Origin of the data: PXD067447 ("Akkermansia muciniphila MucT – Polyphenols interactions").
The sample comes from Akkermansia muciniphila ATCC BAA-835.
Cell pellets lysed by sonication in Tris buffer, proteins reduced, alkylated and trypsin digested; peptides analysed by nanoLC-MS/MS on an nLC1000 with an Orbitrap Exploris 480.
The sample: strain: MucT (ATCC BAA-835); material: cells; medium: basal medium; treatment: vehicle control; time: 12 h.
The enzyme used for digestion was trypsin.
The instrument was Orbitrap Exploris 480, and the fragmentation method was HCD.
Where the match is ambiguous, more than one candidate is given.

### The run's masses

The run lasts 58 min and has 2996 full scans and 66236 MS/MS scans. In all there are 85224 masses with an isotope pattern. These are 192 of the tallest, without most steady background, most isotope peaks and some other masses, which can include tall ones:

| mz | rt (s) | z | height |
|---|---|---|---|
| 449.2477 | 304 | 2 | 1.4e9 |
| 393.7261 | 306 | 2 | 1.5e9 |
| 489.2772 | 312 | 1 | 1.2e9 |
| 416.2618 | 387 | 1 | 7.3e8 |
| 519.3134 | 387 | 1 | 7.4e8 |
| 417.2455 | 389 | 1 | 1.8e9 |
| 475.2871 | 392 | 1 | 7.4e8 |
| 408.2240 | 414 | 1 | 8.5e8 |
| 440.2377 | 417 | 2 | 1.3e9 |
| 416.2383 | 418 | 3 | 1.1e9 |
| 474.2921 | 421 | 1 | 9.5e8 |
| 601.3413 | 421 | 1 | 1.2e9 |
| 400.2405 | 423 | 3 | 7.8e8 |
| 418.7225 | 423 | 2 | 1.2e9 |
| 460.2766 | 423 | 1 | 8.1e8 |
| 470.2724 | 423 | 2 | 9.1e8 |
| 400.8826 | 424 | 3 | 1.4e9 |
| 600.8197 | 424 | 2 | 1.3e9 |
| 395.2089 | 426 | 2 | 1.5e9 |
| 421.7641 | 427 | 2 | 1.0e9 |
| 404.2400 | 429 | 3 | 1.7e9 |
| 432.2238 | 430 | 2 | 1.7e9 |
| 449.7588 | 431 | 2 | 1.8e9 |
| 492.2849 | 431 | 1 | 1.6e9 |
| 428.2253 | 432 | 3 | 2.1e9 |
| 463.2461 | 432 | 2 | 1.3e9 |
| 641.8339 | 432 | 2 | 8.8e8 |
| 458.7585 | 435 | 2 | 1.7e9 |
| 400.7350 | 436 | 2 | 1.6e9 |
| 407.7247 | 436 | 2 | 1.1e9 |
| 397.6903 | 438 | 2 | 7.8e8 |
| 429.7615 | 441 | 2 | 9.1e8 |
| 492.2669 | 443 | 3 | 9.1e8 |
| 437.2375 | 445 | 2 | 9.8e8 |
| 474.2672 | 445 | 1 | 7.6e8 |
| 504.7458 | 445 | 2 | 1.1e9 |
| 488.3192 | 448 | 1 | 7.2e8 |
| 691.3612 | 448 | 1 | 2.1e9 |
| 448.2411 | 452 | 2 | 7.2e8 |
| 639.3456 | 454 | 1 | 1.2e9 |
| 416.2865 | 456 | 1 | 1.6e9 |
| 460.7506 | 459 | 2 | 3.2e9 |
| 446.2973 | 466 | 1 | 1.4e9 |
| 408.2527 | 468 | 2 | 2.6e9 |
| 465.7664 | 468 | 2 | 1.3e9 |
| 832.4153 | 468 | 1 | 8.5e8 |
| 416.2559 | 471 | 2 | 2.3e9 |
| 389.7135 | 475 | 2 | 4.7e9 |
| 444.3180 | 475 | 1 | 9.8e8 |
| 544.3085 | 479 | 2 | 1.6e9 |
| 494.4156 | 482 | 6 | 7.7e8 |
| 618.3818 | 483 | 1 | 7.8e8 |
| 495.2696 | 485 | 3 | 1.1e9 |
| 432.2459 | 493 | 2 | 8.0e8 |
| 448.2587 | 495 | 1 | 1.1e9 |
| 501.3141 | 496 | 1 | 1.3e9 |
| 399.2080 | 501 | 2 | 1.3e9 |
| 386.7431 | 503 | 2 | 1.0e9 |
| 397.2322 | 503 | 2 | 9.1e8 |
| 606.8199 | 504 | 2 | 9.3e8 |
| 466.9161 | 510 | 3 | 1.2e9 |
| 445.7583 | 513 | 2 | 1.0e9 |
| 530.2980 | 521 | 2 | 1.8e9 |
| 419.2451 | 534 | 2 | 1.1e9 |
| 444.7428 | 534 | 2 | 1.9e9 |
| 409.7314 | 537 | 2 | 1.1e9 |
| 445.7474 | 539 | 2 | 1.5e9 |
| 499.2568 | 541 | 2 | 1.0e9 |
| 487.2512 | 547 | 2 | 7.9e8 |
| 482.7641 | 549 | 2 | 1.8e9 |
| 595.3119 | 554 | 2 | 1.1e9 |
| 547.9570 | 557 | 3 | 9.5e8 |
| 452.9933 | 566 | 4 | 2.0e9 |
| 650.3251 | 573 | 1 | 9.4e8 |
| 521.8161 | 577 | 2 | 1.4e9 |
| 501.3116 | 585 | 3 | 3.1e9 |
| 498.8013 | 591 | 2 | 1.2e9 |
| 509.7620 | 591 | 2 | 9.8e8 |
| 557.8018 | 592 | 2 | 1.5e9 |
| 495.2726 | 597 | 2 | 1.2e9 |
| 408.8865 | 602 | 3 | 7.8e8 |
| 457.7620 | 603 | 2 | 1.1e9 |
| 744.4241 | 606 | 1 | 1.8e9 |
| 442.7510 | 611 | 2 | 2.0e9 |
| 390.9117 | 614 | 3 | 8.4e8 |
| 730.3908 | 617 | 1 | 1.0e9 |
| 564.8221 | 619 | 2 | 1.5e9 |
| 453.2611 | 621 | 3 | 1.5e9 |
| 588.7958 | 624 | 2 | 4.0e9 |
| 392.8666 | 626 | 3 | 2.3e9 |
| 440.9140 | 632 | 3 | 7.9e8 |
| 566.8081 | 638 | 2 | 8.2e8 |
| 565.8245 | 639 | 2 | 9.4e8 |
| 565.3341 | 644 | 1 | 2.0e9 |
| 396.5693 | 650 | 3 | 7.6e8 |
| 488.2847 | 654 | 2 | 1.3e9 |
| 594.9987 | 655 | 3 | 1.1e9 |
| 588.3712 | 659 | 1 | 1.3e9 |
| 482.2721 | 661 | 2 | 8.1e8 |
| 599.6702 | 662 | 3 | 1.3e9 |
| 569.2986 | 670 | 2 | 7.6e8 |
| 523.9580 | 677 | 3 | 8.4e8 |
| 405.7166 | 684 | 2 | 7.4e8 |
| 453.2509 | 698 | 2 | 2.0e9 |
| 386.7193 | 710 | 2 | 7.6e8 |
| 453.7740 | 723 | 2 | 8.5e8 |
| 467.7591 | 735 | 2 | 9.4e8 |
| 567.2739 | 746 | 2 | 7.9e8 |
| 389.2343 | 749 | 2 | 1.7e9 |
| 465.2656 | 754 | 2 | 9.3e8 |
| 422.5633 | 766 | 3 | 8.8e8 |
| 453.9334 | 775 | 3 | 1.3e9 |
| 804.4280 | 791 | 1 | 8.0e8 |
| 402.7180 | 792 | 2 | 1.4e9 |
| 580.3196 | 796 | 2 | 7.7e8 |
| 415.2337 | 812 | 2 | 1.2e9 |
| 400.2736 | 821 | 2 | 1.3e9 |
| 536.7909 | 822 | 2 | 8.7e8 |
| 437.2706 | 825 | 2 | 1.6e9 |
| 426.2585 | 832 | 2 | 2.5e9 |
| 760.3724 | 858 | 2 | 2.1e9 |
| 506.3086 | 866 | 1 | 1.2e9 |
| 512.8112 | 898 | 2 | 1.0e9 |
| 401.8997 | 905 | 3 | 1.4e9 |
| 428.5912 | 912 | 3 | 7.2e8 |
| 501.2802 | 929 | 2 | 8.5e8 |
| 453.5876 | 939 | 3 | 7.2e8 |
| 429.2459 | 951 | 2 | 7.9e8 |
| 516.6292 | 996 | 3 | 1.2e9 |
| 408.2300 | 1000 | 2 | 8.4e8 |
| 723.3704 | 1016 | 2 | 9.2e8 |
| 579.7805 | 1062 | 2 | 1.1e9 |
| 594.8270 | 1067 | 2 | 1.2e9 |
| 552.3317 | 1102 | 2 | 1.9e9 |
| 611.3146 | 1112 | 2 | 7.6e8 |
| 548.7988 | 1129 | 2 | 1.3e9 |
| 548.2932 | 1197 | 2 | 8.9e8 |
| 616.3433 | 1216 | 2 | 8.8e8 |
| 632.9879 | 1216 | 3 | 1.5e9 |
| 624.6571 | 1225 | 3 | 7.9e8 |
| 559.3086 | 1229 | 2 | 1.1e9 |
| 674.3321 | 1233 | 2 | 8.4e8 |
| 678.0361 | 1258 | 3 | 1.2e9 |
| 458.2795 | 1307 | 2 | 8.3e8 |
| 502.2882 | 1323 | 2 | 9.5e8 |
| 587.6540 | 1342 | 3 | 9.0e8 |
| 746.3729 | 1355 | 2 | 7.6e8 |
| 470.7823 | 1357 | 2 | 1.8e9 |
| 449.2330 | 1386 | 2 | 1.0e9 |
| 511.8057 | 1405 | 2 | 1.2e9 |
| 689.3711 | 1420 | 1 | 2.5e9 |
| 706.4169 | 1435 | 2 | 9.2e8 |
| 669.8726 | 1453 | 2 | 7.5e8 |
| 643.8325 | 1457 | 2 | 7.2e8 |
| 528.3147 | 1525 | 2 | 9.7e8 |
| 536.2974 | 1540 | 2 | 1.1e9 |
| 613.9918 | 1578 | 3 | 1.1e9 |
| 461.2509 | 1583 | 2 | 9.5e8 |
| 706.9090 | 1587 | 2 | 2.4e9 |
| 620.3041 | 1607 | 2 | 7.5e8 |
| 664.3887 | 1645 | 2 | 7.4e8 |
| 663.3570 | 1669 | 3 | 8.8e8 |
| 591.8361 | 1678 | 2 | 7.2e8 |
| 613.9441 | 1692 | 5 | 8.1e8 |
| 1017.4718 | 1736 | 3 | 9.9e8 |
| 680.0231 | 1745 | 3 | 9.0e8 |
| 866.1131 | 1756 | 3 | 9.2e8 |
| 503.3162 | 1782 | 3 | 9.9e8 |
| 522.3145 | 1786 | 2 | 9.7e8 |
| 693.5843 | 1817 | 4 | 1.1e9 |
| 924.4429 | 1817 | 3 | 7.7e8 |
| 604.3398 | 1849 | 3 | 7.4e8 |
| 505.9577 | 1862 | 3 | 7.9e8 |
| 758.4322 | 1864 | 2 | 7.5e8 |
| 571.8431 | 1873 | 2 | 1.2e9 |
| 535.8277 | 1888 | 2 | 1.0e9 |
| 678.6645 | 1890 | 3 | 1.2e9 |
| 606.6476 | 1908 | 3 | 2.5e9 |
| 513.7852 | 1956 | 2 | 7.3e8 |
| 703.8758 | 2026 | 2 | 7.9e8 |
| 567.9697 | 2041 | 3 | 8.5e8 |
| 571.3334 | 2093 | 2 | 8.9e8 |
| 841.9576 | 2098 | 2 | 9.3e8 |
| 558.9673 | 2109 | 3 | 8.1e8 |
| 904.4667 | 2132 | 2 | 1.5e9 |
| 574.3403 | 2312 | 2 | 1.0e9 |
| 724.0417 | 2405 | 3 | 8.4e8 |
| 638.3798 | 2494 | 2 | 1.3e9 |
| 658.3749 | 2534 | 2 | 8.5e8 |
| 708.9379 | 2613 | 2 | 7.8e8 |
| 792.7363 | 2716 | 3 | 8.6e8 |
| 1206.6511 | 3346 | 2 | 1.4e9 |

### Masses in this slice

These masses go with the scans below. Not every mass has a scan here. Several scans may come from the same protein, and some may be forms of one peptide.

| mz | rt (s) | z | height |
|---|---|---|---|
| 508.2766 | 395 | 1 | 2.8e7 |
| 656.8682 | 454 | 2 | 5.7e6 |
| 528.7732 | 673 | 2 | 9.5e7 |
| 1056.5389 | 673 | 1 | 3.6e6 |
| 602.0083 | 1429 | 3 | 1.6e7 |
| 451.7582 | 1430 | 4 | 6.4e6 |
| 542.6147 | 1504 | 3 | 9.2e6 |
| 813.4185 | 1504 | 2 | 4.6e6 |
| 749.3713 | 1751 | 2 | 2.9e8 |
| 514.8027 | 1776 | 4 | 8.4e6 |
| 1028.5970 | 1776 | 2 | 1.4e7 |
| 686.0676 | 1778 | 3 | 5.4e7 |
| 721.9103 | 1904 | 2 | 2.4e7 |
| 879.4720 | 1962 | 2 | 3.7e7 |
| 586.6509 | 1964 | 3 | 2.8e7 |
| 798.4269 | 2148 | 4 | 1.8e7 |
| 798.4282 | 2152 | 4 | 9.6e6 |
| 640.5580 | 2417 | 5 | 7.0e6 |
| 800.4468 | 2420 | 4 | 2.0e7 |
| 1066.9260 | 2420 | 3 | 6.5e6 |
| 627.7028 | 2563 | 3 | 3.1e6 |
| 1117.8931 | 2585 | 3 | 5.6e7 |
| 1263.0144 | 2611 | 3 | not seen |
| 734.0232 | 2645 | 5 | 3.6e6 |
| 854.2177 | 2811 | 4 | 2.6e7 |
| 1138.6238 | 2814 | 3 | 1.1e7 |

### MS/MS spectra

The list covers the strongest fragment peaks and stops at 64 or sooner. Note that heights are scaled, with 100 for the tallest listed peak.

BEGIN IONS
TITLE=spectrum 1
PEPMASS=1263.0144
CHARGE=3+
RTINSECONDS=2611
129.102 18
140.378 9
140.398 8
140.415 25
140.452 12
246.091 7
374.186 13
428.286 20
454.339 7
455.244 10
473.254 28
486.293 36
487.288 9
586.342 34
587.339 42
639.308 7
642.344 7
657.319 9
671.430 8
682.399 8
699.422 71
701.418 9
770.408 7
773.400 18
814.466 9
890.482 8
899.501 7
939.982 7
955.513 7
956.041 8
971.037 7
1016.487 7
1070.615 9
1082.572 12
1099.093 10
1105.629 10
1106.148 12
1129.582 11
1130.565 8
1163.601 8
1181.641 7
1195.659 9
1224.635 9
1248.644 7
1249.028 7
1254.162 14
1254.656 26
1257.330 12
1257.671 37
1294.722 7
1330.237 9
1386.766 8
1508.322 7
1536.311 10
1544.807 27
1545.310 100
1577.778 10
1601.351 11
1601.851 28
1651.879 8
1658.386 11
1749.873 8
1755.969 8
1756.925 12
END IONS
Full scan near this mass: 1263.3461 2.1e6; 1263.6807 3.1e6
What each peak is:
- 486.293: y4
- 587.339: y5 +T
- 773.400: y7 +AD
- 1016.487: y9 +QD
- 1129.582: y10 +I
- 1577.778: y14
- 1749.873: y16 +TA
- 1544.807: y29(2+)
- 1601.351: y30(2+) +I
- 246.091: b2 +MN
- 374.186: b3 +K
- 473.254: b4 +V
- 586.342: b5 +L
- 699.422: b6 +I
- 1105.629: b21(2+)
- 129.102: y1-H2O
- 1130.565: y21-NH3(2+)
- 1536.311: y29-NH3(2+)
- 455.244: b4-H2O
- 682.399: b6-NH3
- 890.482: b17-NH3(2+)
- 671.430: a6
- 1257.330: precursor-NH3(3+)
- 454.339: internal-KVLI
- 642.344: internal-PTKLSD
- 1257.671: precursor-NH3(3+) M+1
- 1601.851: y30(2+) M+1
Peptide: MNKVLIPTKLSDVAANTLKTAGYEVIQDADTPLEK
Estimated probability: 0.90

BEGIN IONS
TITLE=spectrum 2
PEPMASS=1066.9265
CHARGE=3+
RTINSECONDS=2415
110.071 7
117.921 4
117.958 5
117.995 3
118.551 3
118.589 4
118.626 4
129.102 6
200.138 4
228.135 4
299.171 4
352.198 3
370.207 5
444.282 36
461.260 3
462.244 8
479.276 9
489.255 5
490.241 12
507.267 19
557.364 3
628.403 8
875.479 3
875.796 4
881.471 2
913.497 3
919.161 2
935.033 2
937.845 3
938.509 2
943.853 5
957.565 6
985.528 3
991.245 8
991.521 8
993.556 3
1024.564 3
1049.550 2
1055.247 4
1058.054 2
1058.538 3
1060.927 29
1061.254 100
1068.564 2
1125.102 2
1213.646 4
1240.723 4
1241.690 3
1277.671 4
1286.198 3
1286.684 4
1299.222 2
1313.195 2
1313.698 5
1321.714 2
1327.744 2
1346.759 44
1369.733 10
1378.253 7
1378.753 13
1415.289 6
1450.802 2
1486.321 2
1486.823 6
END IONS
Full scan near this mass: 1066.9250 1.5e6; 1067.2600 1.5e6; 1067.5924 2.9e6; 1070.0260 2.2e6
What each peak is:
- 444.282: y4
- 557.364: y5 +L
- 628.403: y6 +A
- 1213.646: y11
- 1240.723: y23(2+)
- 1346.759: y25(2+) +PD
- 1415.289: y26(2+) +H
- 1450.802: y27(2+) +A
- 1486.321: y28(2+) +A
- 228.135: b2 +QV
- 299.171: b3 +A
- 370.207: b4 +A
- 507.267: b5 +H
- 993.556: b19(2+)
- 1286.198: b24(2+)
- 1321.714: b25(2+) +A
- 1378.253: b26(2+) +L
- 129.102: y1-H2O
- 352.198: b4-H2O
- 489.255: b5-H2O
- 490.241: b5-NH3
- 1277.671: b24-NH3(2+)
- 1313.195: b25-NH3(2+)
- 1369.733: b26-NH3(2+)
- 200.138: a2
- 479.276: a5
- 1060.927: precursor-H2O(3+)
- 1061.254: precursor-NH3(3+)
- 110.071: imm H
- 1313.698: b25-NH3(2+) M+1
- 1378.753: b26(2+) M+1
- 1486.823: y28(2+) M+1
Peptide: QVAAHPDAVALIVRSEKVTPEIMDALPSLK
Estimated probability: 0.90

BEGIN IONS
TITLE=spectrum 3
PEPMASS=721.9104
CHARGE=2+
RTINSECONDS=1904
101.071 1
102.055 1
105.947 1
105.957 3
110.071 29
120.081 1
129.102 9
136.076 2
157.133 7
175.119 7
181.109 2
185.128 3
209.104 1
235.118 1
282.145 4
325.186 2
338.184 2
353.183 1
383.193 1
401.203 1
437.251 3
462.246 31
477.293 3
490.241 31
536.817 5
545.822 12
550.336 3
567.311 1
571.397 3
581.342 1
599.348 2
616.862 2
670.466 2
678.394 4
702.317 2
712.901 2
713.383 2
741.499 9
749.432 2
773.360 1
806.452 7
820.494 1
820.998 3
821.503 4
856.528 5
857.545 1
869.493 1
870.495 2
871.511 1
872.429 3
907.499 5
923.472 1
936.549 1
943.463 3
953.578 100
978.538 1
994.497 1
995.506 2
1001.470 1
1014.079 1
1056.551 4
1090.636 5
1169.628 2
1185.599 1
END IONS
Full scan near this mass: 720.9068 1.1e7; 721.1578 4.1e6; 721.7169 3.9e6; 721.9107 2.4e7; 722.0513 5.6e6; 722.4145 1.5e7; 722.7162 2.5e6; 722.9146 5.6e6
What each peak is:
- 175.119: y1 +R
- 571.397: y5
- 670.466: y6 +V
- 741.499: y7 +A
- 856.528: y8 +D
- 953.578: y9 +P
- 477.293: y9(2+)
- 1090.636: y10 +H
- 545.822: y10(2+)
- 581.342: y11(2+) +A
- 616.862: y12(2+) +A
- 282.145: b3 +[Gln->pyro-Glu]-QVA
- 353.183: b4 +A
- 490.241: b5 +H
- 702.317: b7 +PD
- 773.360: b8 +A
- 872.429: b9 +V
- 943.463: b10 +A
- 1056.551: b11 +L
- 1169.628: b12 +I
- 936.549: y9-NH3
- 536.817: y10-H2O(2+)
- 325.186: a4
- 462.246: a5
- 712.901: precursor-H2O(2+)
- 181.109: internal-AH-CO
- 209.104: internal-AH
- 235.118: internal-HP
- 383.193: internal-PDAV
- 567.311: internal-PDAVAL
- 101.071: imm Q
- 110.071: imm H
Peptide: [Gln->pyro-Glu]-QVAAHPDAVALIVR
Estimated probability: 0.99
Likely co-fragmented peptide: AIDTLKLEGDEATGAQIVYR [z=3] - b2 185.128, y2 338.184, b4 401.203, y3 437.251, y4 550.336, y5 678.394, y6 749.432, y7 806.452, y8 907.499, y9 978.538, b11 1185.599

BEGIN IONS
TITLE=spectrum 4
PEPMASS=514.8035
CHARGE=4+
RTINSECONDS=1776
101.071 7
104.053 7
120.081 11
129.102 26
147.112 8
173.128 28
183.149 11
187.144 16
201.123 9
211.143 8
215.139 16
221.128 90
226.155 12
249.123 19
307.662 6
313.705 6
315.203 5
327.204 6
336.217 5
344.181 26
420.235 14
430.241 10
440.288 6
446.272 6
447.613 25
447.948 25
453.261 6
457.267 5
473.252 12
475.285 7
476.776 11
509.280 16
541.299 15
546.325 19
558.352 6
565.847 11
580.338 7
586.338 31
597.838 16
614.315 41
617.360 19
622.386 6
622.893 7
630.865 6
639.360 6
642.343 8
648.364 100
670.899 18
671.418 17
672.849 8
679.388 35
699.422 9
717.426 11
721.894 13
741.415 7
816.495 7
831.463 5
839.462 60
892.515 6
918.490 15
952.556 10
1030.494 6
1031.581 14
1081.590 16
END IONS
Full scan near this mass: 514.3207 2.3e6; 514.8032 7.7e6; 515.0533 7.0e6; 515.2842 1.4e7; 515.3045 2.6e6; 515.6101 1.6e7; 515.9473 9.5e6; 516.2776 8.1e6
Against scan 1, this peptide measures about 1730.84 Da lighter. The peaks in common include scan 1's b4, b5 and b6. Moved by the same mass, divided by the ion's charge: that scan's y29(2+) to 679.388 (y13(2+) here).
What each peak is:
- 147.112: y1 +K
- 475.285: y4 +NTL
- 546.325: y5 +A
- 617.360: y6 +A
- 831.463: y8 +DV
- 918.490: y9 +S
- 1031.581: y10 +L
- 580.338: y11(2+) +K
- 630.865: y12(2+) +T
- 679.388: y13(2+) +P
- 453.261: y13(3+)
- 473.252: b4
- 586.338: b5 +L
- 699.422: b6 +I
- 129.102: y1-H2O
- 839.462: b16-H2O(2+)
- 327.204: internal-PTK
- 440.288: internal-IPTK
- 642.343: internal-PTKLSD
- 104.053: imm M
Peptide: MNKVLIPTKLSDVAANTLK
Estimated probability: 0.99

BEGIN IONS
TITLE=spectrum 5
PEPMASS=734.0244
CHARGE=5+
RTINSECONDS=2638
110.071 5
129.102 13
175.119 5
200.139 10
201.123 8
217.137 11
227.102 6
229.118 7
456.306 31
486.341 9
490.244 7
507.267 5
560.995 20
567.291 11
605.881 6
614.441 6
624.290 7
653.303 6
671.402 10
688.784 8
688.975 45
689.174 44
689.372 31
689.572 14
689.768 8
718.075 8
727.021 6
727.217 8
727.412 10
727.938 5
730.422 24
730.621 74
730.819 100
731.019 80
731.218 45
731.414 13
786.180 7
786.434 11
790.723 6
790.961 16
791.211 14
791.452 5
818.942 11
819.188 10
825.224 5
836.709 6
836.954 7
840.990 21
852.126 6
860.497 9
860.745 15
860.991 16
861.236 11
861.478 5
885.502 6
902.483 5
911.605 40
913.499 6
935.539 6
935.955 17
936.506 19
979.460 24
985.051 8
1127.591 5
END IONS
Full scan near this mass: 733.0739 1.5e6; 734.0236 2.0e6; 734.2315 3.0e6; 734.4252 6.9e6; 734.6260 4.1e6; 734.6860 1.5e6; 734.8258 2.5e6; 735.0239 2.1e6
What each peak is:
- 175.119: y1 +R
- 486.341: y4 +LVV
- 614.441: y5 +K
- 911.605: y8 +PSL
- 456.306: y8(2+)
- 605.881: y11(2+) +DAL
- 671.402: y12(2+) +M
- 727.938: y13(2+) +I
- 840.990: y15(2+) +PE
- 560.995: y15(3+)
- 507.267: b5
- 490.244: b5-NH3
- 985.051: b19-NH3(2+)
- 200.139: a2
- 730.422: precursor-H2O(5+)
- 730.621: precursor-NH3(5+)
- 110.071: imm H
- 730.819: precursor-NH3(5+) M+1
- 731.019: precursor-NH3(5+) M+2
- 731.218: precursor-NH3(5+) M+3
Peptide: QVAAHPDAVALIVRSEKVTPEIMDALPSLKLVVR
Estimated probability: 0.90

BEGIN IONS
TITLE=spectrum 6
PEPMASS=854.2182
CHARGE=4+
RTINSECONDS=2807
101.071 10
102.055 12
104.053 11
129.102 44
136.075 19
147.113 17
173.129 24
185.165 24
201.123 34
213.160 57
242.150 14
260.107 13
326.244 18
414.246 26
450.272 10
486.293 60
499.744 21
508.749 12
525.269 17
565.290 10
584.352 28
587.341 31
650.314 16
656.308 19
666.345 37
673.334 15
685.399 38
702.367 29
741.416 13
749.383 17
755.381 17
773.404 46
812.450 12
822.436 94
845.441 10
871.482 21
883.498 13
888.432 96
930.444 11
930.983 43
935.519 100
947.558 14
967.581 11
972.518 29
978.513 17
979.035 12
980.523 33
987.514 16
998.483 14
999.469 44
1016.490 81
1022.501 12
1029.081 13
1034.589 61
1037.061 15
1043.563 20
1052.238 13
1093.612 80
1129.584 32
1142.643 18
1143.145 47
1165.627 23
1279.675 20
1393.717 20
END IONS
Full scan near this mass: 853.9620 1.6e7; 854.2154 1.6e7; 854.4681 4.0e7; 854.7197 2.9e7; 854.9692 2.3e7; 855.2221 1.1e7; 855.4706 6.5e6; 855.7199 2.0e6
Compared with scan 1, this peptide measures about 373.18 Da lighter. The peaks in common include scan 1's y4, y5, y7, y9 and y10. Moved by the same mass: that scan's b5 to 213.160 (b2 here), b6 to 326.244 (b3 here).
What each peak is:
- 147.113: y1 +K
- 486.293: y4 +PLE
- 587.341: y5 +T
- 702.367: y6 +D
- 773.404: y7 +A
- 888.432: y8 +D
- 1016.490: y9 +Q
- 508.749: y9(2+)
- 1129.584: y10 +I
- 565.290: y10(2+)
- 213.160: b2 +VL
- 326.244: b3 +I
- 967.581: b9
- 947.558: b19(2+)
- 1029.081: b20(2+) +Y
- 1093.612: b21(2+) +E
- 1143.145: b22(2+) +V
- 129.102: y1-H2O
- 998.483: y9-H2O
- 999.469: y9-NH3
- 499.744: y9-H2O(2+)
- 987.514: y18-NH3(2+)
- 185.165: a2
- 242.150: internal-IQ
- 101.071: imm Q
- 102.055: imm E
- 136.075: imm Y
Peptide: VLIPTKLSDVAANTLKTAGYEVIQDADTPLEK
Estimated probability: 0.90
Likely co-fragmented peptide: SLLNNMVIGVSEGFVK [z=2] - b2 201.123, y4 450.272, y6 666.345, b6 673.334, y8 822.436, y9 935.519, y10 1034.589, y11 1165.627, y12 1279.675, y13 1393.717

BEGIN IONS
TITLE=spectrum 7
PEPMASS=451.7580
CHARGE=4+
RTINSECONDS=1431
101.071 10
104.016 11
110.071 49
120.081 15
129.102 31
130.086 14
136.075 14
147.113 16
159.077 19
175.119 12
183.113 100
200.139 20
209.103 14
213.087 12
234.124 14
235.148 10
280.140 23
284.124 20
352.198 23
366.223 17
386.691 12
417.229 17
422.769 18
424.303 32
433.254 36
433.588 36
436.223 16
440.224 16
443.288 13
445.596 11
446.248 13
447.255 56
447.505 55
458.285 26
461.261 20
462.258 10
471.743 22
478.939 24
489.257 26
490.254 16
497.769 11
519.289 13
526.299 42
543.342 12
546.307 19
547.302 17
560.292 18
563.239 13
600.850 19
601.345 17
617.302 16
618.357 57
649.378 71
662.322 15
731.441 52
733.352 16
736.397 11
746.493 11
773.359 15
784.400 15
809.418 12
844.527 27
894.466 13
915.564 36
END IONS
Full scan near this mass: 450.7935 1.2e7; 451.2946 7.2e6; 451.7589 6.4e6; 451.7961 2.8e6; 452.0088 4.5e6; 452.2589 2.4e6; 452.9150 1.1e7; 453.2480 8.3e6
What each peak is:
- 147.113: y1 +K
- 519.289: y4 +RSE
- 618.357: y5 +V
- 731.441: y6 +I
- 366.223: y6(2+)
- 844.527: y7 +L
- 422.769: y7(2+)
- 915.564: y8 +A
- 458.285: y8(2+)
- 543.342: y10(2+) +AV
- 600.850: y11(2+) +D
- 649.378: y12(2+) +P
- 433.254: y12(3+)
- 478.939: y13(3+) +H
- 526.299: y15(3+) +AA
- 129.102: y1-H2O
- 130.086: y1-NH3
- 352.198: b4-H2O
- 489.257: b5-H2O
- 773.359: b8-NH3
- 386.691: b8-H2O(2+)
- 436.223: b9-H2O(2+)
- 471.743: b10-H2O(2+)
- 101.071: a1
- 200.139: a2
- 447.255: precursor-H2O(4+)
- 447.505: precursor-NH3(4+)
- 209.103: internal-AH
- 213.087: internal-PD
- 280.140: internal-AAH
- 284.124: internal-PDA
- 110.071: imm H
- 433.588: y12(3+) M+1
Peptide: QVAAHPDAVALIVRSEK
Estimated probability: 0.99

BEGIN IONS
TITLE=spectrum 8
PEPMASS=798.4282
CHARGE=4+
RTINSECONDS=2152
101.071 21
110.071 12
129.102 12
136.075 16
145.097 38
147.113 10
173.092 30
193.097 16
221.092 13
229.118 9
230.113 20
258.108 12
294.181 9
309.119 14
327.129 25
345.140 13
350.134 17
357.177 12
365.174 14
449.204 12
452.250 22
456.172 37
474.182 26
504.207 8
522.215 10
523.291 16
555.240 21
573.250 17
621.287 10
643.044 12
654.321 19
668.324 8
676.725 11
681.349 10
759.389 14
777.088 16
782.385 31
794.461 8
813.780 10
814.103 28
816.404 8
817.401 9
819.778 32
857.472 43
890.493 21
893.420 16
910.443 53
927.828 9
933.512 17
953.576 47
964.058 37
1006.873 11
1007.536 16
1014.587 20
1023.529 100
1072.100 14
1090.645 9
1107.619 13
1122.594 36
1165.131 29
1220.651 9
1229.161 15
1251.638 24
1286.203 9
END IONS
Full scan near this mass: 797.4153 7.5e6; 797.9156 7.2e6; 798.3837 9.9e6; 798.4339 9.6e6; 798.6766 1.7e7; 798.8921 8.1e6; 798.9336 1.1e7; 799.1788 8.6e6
What each peak is:
- 953.576: y9
- 1090.645: y10 +H
- 964.058: y18(2+)
- 643.044: y18(3+)
- 1014.587: y19(2+) +T
- 676.725: y19(3+)
- 1072.100: y20(2+) +D
- 1107.619: y21(2+) +A
- 1165.131: y22(2+) +D
- 777.088: y22(3+)
- 1229.161: y23(2+) +Q
- 819.778: y23(3+)
- 857.472: y24(3+) +I
- 890.493: y25(3+) +V
- 933.512: y26(3+) +E
- 1006.873: y28(3+) +GY
- 173.092: b2 +TA
- 230.113: b3 +G
- 522.215: b5 +YE
- 621.287: b6 +V
- 817.401: b23(3+)
- 1220.651: y23-NH3(2+)
- 504.207: b5-H2O
- 145.097: a2
- 193.097: internal-GY-CO
- 221.092: internal-GY
- 229.118: internal-EV
- 350.134: internal-GYE
- 357.177: internal-IQD
- 449.204: internal-GYEV
- 101.071: imm Q
- 110.071: imm H
- 136.075: imm Y
Peptide: TAGYEVIQDADTPLEKQVAAHPDAVALIVR
Estimated probability: 0.99

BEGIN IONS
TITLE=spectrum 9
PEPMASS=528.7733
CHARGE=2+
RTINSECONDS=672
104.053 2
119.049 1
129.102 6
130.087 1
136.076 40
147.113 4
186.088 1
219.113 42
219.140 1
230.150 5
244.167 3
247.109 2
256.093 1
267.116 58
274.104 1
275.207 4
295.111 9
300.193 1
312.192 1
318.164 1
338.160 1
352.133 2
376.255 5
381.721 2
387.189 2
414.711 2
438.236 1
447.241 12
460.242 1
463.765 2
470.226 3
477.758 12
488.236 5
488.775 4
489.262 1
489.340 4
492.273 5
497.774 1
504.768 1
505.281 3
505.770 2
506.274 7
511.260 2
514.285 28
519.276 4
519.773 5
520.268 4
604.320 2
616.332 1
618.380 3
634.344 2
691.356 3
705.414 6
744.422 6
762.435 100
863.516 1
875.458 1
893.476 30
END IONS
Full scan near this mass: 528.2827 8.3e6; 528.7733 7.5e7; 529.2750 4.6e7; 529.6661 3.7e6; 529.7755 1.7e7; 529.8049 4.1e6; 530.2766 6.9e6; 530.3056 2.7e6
What each peak is:
- 147.113: y1 +K
- 275.207: y2 +K
- 376.255: y3 +T
- 489.340: y4 +L
- 618.380: y5 +E
- 705.414: y6 +S
- 762.435: y7 +G
- 381.721: y7(2+)
- 893.476: y8 +M
- 447.241: y8(2+)
- 295.111: b2 +YM
- 352.133: b3 +G
- 129.102: y1-H2O
- 130.087: y1-NH3
- 744.422: y7-H2O
- 875.458: y8-H2O
- 438.236: y8-H2O(2+)
- 267.116: a2
- 519.773: precursor-H2O(2+)
- 230.150: internal-TK
- 256.093: internal-GSE-H2O
- 274.104: internal-GSE
- 387.189: internal-GSEL
- 104.053: imm M
- 136.076: imm Y
Peptide: YMGSELTKK
Estimated probability: 0.99

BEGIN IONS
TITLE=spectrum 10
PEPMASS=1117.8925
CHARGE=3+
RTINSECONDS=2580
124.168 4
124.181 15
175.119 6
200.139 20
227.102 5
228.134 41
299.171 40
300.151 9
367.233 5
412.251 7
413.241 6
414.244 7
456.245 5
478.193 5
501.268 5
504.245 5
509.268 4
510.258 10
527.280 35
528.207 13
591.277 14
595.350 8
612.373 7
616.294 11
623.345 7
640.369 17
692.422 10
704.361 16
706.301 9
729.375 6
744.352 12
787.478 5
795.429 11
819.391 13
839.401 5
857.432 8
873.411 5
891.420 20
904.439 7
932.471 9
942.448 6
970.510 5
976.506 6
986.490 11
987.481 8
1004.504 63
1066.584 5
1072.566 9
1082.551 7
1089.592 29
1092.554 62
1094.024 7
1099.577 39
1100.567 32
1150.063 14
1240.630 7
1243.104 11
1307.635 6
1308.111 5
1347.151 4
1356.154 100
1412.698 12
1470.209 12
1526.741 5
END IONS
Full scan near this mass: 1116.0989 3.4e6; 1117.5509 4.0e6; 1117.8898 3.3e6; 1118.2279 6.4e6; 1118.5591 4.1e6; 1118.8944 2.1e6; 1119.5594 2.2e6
What each peak is: -
Peptide: no reliable match

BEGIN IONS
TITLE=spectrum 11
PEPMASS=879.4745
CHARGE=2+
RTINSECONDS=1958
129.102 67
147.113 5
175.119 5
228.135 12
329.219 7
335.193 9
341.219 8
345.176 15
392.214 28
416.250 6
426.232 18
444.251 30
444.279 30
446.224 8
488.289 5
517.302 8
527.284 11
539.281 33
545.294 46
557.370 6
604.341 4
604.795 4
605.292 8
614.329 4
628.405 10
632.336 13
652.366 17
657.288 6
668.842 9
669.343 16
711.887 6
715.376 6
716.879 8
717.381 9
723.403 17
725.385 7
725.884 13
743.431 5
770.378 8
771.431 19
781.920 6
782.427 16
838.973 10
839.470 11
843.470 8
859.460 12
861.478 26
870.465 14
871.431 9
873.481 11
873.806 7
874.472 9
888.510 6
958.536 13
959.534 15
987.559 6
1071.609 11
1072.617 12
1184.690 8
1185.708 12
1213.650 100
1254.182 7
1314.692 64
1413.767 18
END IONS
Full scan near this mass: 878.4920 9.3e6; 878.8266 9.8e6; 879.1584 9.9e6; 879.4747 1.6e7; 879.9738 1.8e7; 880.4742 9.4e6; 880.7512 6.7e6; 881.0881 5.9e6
Relative to scan 2, this peptide measures about 1440.82 Da lighter. The peaks in common include that scan's y4, y5, y6 and y11.
What each peak is:
- 147.113: y1 +K
- 444.279: y4 +PSL
- 557.370: y5 +L
- 628.405: y6 +A
- 743.431: y7 +D
- 874.472: y8 +M
- 987.559: y9 +I
- 1213.650: y11 +PE
- 1314.692: y12 +T
- 1413.767: y13 +V
- 771.431: y14(2+) +K
- 345.176: b3 +SEK
- 444.251: b4 +V
- 545.294: b5 +T
- 129.102: y1-H2O
- 329.219: y3-H2O
- 426.232: b4-H2O
- 527.284: b5-H2O
- 416.250: a4
- 517.302: a5
- 870.465: precursor-H2O(2+)
- 657.288: internal-PEIMDA
Peptide: SEKVTPEIMDALPSLK
Estimated probability: 0.99

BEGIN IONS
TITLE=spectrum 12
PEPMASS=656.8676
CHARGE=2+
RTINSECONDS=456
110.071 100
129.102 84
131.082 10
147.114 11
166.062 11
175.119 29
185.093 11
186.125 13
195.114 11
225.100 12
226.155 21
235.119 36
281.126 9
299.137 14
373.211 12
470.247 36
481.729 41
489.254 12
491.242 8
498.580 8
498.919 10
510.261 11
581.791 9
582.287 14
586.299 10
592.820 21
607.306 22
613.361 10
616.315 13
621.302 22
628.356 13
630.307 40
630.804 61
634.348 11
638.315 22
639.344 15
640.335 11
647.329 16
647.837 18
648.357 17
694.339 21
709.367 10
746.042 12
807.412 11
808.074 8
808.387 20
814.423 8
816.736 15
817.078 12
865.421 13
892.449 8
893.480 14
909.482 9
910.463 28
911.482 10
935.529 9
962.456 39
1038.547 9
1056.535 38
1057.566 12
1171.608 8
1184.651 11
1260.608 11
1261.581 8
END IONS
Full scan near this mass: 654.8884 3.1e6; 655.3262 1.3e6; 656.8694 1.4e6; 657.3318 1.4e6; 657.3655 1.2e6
What each peak is:
- 147.114: y1 +K
- 893.480: y8
- 1056.535: y9 +Y
- 1184.651: y10 +K
- 592.820: y10(2+)
- 1038.547: b9
- 129.102: y1-H2O
- 373.211: y7-NH3(2+)
- 648.357: precursor-NH3(2+)
Peptide: KKYMGSELTKK
Estimated probability: 0.90

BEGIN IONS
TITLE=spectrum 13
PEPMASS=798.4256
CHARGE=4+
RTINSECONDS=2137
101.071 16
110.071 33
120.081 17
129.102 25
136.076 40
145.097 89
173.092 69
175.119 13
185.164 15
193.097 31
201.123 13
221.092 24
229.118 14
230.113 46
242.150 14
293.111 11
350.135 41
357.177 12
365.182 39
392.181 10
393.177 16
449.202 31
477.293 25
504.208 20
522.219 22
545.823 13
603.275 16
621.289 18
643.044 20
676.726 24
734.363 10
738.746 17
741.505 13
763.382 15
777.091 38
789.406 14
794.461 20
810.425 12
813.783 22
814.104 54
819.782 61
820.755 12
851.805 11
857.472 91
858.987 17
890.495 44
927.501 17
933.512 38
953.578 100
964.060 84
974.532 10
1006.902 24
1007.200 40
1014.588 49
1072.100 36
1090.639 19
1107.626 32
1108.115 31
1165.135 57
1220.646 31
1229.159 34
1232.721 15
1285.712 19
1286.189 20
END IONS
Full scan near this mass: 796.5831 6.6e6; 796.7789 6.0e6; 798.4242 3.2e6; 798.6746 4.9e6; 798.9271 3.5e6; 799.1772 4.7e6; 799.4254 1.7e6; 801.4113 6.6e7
The same precursor as scan 8 and at about the same time. The peaks in common include that scan's y21(2+), y22(2+), y22(3+), y23(2+), y23(3+), y24(3+), y25(3+) and y26(3+).
What each peak is:
- 175.119: y1 +R
- 741.505: y7
- 953.578: y9 +PD
- 477.293: y9(2+)
- 1090.639: y10 +H
- 545.823: y10(2+)
- 1232.721: y12 +AA
- 858.987: y16(2+)
- 964.060: y18(2+) +PL
- 643.044: y18(3+)
- 1014.588: y19(2+) +T
- 676.726: y19(3+)
- 1072.100: y20(2+) +D
- 1107.626: y21(2+) +A
- 738.746: y21(3+)
- 1165.135: y22(2+) +D
- 777.091: y22(3+)
- 1229.159: y23(2+) +Q
- 819.782: y23(3+)
- 1285.712: y24(2+) +I
- 857.472: y24(3+)
- 890.495: y25(3+) +V
- 933.512: y26(3+) +E
- 173.092: b2 +TA
- 230.113: b3 +G
- 393.177: b4 +Y
- 522.219: b5 +E
- 621.289: b6 +V
- 1220.646: y23-NH3(2+)
- 504.208: b5-H2O
- 603.275: b6-H2O
- 145.097: a2
- 365.182: a4
- 193.097: internal-GY-CO
- 201.123: internal-EV-CO
- 221.092: internal-GY
- 229.118: internal-EV
- 242.150: internal-IQ
- 293.111: internal-YE
- 350.135: internal-GYE
- 357.177: internal-IQD
- 392.181: internal-YEV
- 449.202: internal-GYEV
- 101.071: imm Q
- 110.071: imm H
- 136.076: imm Y
Peptide: TAGYEVIQDADTPLEKQVAAHPDAVALIVR
Estimated probability: 0.99

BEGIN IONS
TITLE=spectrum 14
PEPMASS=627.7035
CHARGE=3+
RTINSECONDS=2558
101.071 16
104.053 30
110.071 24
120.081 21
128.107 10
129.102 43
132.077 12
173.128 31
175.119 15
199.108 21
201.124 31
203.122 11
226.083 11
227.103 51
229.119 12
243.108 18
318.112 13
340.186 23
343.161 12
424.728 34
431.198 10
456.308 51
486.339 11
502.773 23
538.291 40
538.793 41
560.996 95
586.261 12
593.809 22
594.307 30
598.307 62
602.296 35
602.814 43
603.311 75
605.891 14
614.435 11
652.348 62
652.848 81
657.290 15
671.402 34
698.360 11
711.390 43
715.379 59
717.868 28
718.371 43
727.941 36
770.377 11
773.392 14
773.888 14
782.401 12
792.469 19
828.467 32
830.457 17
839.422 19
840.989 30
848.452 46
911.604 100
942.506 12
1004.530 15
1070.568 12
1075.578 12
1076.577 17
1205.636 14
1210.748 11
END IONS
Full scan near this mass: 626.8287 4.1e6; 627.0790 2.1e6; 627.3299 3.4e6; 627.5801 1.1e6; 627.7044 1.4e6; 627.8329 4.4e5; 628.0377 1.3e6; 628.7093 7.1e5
Compared with scan 5, the neutral mass is about 1785.00 Da lighter. The peaks in common include scan 5's y4, y5, y8, y8(2+), y12(2+), y13(2+), y15(2+) and y15(3+).
What each peak is:
- 175.119: y1 +R
- 486.339: y4 +LVV
- 614.435: y5 +K
- 911.604: y8 +PSL
- 456.308: y8(2+)
- 1210.748: y11 +DAL
- 671.402: y12(2+) +M
- 727.941: y13(2+) +I
- 792.469: y14(2+) +E
- 840.989: y15(2+) +P
- 560.996: y15(3+)
- 201.124: b2 +VT
- 173.128: a2
- 318.112: internal-MDA
- 340.186: internal-PEI
- 431.198: internal-IMDA
- 657.290: internal-PEIMDA
- 104.053: imm M
Peptide: VTPEIMDALPSLKLVVR
Estimated probability: 0.99

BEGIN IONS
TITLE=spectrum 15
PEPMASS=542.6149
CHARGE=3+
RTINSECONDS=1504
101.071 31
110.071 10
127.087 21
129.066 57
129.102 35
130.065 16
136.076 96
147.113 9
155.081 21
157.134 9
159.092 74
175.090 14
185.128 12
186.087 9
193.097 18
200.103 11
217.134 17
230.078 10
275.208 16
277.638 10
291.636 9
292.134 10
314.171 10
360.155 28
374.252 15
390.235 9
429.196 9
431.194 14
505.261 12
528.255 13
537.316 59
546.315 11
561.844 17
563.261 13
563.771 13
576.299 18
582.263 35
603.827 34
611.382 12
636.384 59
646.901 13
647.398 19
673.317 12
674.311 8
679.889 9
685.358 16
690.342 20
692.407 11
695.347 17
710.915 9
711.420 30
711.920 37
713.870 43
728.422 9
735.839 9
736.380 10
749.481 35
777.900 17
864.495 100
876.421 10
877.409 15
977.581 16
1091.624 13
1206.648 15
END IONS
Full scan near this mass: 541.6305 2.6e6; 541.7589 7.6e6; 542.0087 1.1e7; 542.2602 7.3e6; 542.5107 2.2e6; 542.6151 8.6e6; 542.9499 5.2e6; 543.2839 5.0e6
What each peak is:
- 147.113: y1 +K
- 374.252: y3 +AR
- 537.316: y4 +Y
- 636.384: y5 +V
- 864.495: y7 +DI
- 977.581: y8 +I
- 1091.624: y9 +N
- 546.315: y9(2+)
- 1206.648: y10 +D
- 603.827: y10(2+)
- 685.358: y11(2+) +Y
- 713.870: y12(2+) +G
- 777.900: y14(2+) +GA
- 129.066: b2 +AG
- 200.103: b3 +A
- 129.102: y1-H2O
- 101.071: a2
- 186.087: internal-GAG
- 230.078: internal-DN
- 136.076: imm Y
Peptide: AGAGYDNIDIVYARK
Estimated probability: 0.99
Likely co-fragmented peptide: NKDSHIPFDAYWNADDKK [z=4] - y2 275.208, y3 390.235, y4 505.261, y5 576.299, b5 582.263, y6 690.342, b6 695.347, y7 876.421

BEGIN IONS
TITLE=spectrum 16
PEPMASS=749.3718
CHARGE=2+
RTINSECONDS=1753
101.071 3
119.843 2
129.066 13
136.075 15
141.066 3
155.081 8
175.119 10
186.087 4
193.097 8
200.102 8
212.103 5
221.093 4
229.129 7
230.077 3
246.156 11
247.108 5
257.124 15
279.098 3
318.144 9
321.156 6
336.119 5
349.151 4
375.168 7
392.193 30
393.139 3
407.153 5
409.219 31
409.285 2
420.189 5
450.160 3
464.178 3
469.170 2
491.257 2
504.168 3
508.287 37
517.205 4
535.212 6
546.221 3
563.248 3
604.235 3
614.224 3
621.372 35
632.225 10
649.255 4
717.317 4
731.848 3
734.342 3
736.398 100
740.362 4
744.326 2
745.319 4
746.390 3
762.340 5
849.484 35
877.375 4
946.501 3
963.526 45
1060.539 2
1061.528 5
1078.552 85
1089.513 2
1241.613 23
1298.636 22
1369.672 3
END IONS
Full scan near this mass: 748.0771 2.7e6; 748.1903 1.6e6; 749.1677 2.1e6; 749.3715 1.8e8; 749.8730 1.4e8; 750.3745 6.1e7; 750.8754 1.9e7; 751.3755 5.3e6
Compared with scan 15, this peptide measures about 128.09 Da lighter. The peaks in common include that scan's b2 and b3. Moved by the same mass: scan 15's y3 to 246.156 (y2 here), y4 to 409.219 (y3 here), y5 to 508.287 (y4 here), y7 to 736.398 (y6 here), y8 to 849.484 (y7 here).
What each peak is:
- 175.119: y1 +R
- 246.156: y2 +A
- 409.219: y3 +Y
- 508.287: y4 +V
- 621.372: y5 +I
- 736.398: y6 +D
- 849.484: y7 +I
- 963.526: y8 +N
- 1078.552: y9 +D
- 1241.613: y10 +Y
- 1298.636: y11 +G
- 1369.672: y12 +A
- 129.066: b2 +AG
- 200.102: b3 +A
- 257.124: b4 +G
- 420.189: b5 +Y
- 535.212: b6 +D
- 649.255: b7 +N
- 762.340: b8 +I
- 877.375: b9 +D
- 1089.513: b11 +IV
- 229.129: y2-NH3
- 392.193: y3-NH3
- 491.257: y4-NH3
- 946.501: y8-NH3
- 1060.539: y9-H2O
- 1061.528: y9-NH3
- 517.205: b6-H2O
- 632.225: b7-NH3
- 744.326: b8-H2O
- 745.319: b8-NH3
- 101.071: a2
- 734.342: a8
- 740.362: precursor-H2O(2+)
- 186.087: internal-GAG
- 193.097: internal-GY-CO
- 221.093: internal-GY
- 230.077: internal-DN
- 279.098: internal-YD
- 336.119: internal-GYD
- 349.151: internal-GAGY
- 393.139: internal-YDN
- 407.153: internal-AGYD
- 450.160: internal-GYDN
- 136.075: imm Y
Peptide: AGAGYDNIDIVYAR
Estimated probability: 0.99

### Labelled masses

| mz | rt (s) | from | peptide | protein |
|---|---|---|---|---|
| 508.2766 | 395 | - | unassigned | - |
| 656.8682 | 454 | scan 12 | KKYMGSELTKK | D-3-phosphoglycerate dehydrogenase (B2UQ07) |
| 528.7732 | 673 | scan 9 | YMGSELTKK | D-3-phosphoglycerate dehydrogenase (B2UQ07) |
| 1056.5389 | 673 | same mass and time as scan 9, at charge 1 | YMGSELTKK | D-3-phosphoglycerate dehydrogenase (B2UQ07) |
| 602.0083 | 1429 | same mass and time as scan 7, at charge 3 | QVAAHPDAVALIVRSEK | D-3-phosphoglycerate dehydrogenase (B2UQ07) |
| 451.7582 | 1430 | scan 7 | QVAAHPDAVALIVRSEK | D-3-phosphoglycerate dehydrogenase (B2UQ07) |
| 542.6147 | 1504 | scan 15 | AGAGYDNIDIVYARK | D-3-phosphoglycerate dehydrogenase (B2UQ07) |
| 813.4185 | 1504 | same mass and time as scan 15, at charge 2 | AGAGYDNIDIVYARK | D-3-phosphoglycerate dehydrogenase (B2UQ07) |
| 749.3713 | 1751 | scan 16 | AGAGYDNIDIVYAR | D-3-phosphoglycerate dehydrogenase (B2UQ07) |
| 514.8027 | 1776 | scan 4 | MNKVLIPTKLSDVAANTLK | D-3-phosphoglycerate dehydrogenase (B2UQ07) |
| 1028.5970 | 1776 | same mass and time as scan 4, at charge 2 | MNKVLIPTKLSDVAANTLK | D-3-phosphoglycerate dehydrogenase (B2UQ07) |
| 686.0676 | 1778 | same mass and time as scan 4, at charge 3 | MNKVLIPTKLSDVAANTLK | D-3-phosphoglycerate dehydrogenase (B2UQ07) |
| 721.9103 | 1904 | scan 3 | [Gln->pyro-Glu]-QVAAHPDAVALIVR | D-3-phosphoglycerate dehydrogenase (B2UQ07) |
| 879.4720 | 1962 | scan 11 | SEKVTPEIMDALPSLK | D-3-phosphoglycerate dehydrogenase (B2UQ07) |
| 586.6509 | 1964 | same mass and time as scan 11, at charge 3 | SEKVTPEIMDALPSLK | D-3-phosphoglycerate dehydrogenase (B2UQ07) |
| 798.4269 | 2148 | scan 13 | TAGYEVIQDADTPLEKQVAAHPDAVALIVR | D-3-phosphoglycerate dehydrogenase (B2UQ07) |
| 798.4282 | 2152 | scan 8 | TAGYEVIQDADTPLEKQVAAHPDAVALIVR | D-3-phosphoglycerate dehydrogenase (B2UQ07) |
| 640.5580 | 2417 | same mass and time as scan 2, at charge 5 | QVAAHPDAVALIVRSEKVTPEIMDALPSLK | D-3-phosphoglycerate dehydrogenase (B2UQ07) |
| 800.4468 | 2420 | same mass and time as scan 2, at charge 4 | QVAAHPDAVALIVRSEKVTPEIMDALPSLK | D-3-phosphoglycerate dehydrogenase (B2UQ07) |
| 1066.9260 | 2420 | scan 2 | QVAAHPDAVALIVRSEKVTPEIMDALPSLK | D-3-phosphoglycerate dehydrogenase (B2UQ07) |
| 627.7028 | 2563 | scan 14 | VTPEIMDALPSLKLVVR | D-3-phosphoglycerate dehydrogenase (B2UQ07) |
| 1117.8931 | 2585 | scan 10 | unassigned | - |
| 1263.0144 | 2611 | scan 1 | MNKVLIPTKLSDVAANTLKTAGYEVIQDADTPLEK | D-3-phosphoglycerate dehydrogenase (B2UQ07) |
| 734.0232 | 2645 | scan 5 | QVAAHPDAVALIVRSEKVTPEIMDALPSLKLVVR | D-3-phosphoglycerate dehydrogenase (B2UQ07) |
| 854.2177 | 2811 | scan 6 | VLIPTKLSDVAANTLKTAGYEVIQDADTPLEK | D-3-phosphoglycerate dehydrogenase (B2UQ07) |
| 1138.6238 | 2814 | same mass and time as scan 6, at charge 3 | VLIPTKLSDVAANTLKTAGYEVIQDADTPLEK | D-3-phosphoglycerate dehydrogenase (B2UQ07) |

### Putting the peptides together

- Scans 1, 2, 3, 4, 5, 6, 7, 8, 9, 11, 12, 13, 14, 15 and 16: 14 peptides of D-3-phosphoglycerate dehydrogenase (Amuc_0705, B2UQ07). These scans cover residues 1-84 and 130-140 of its 523 residues.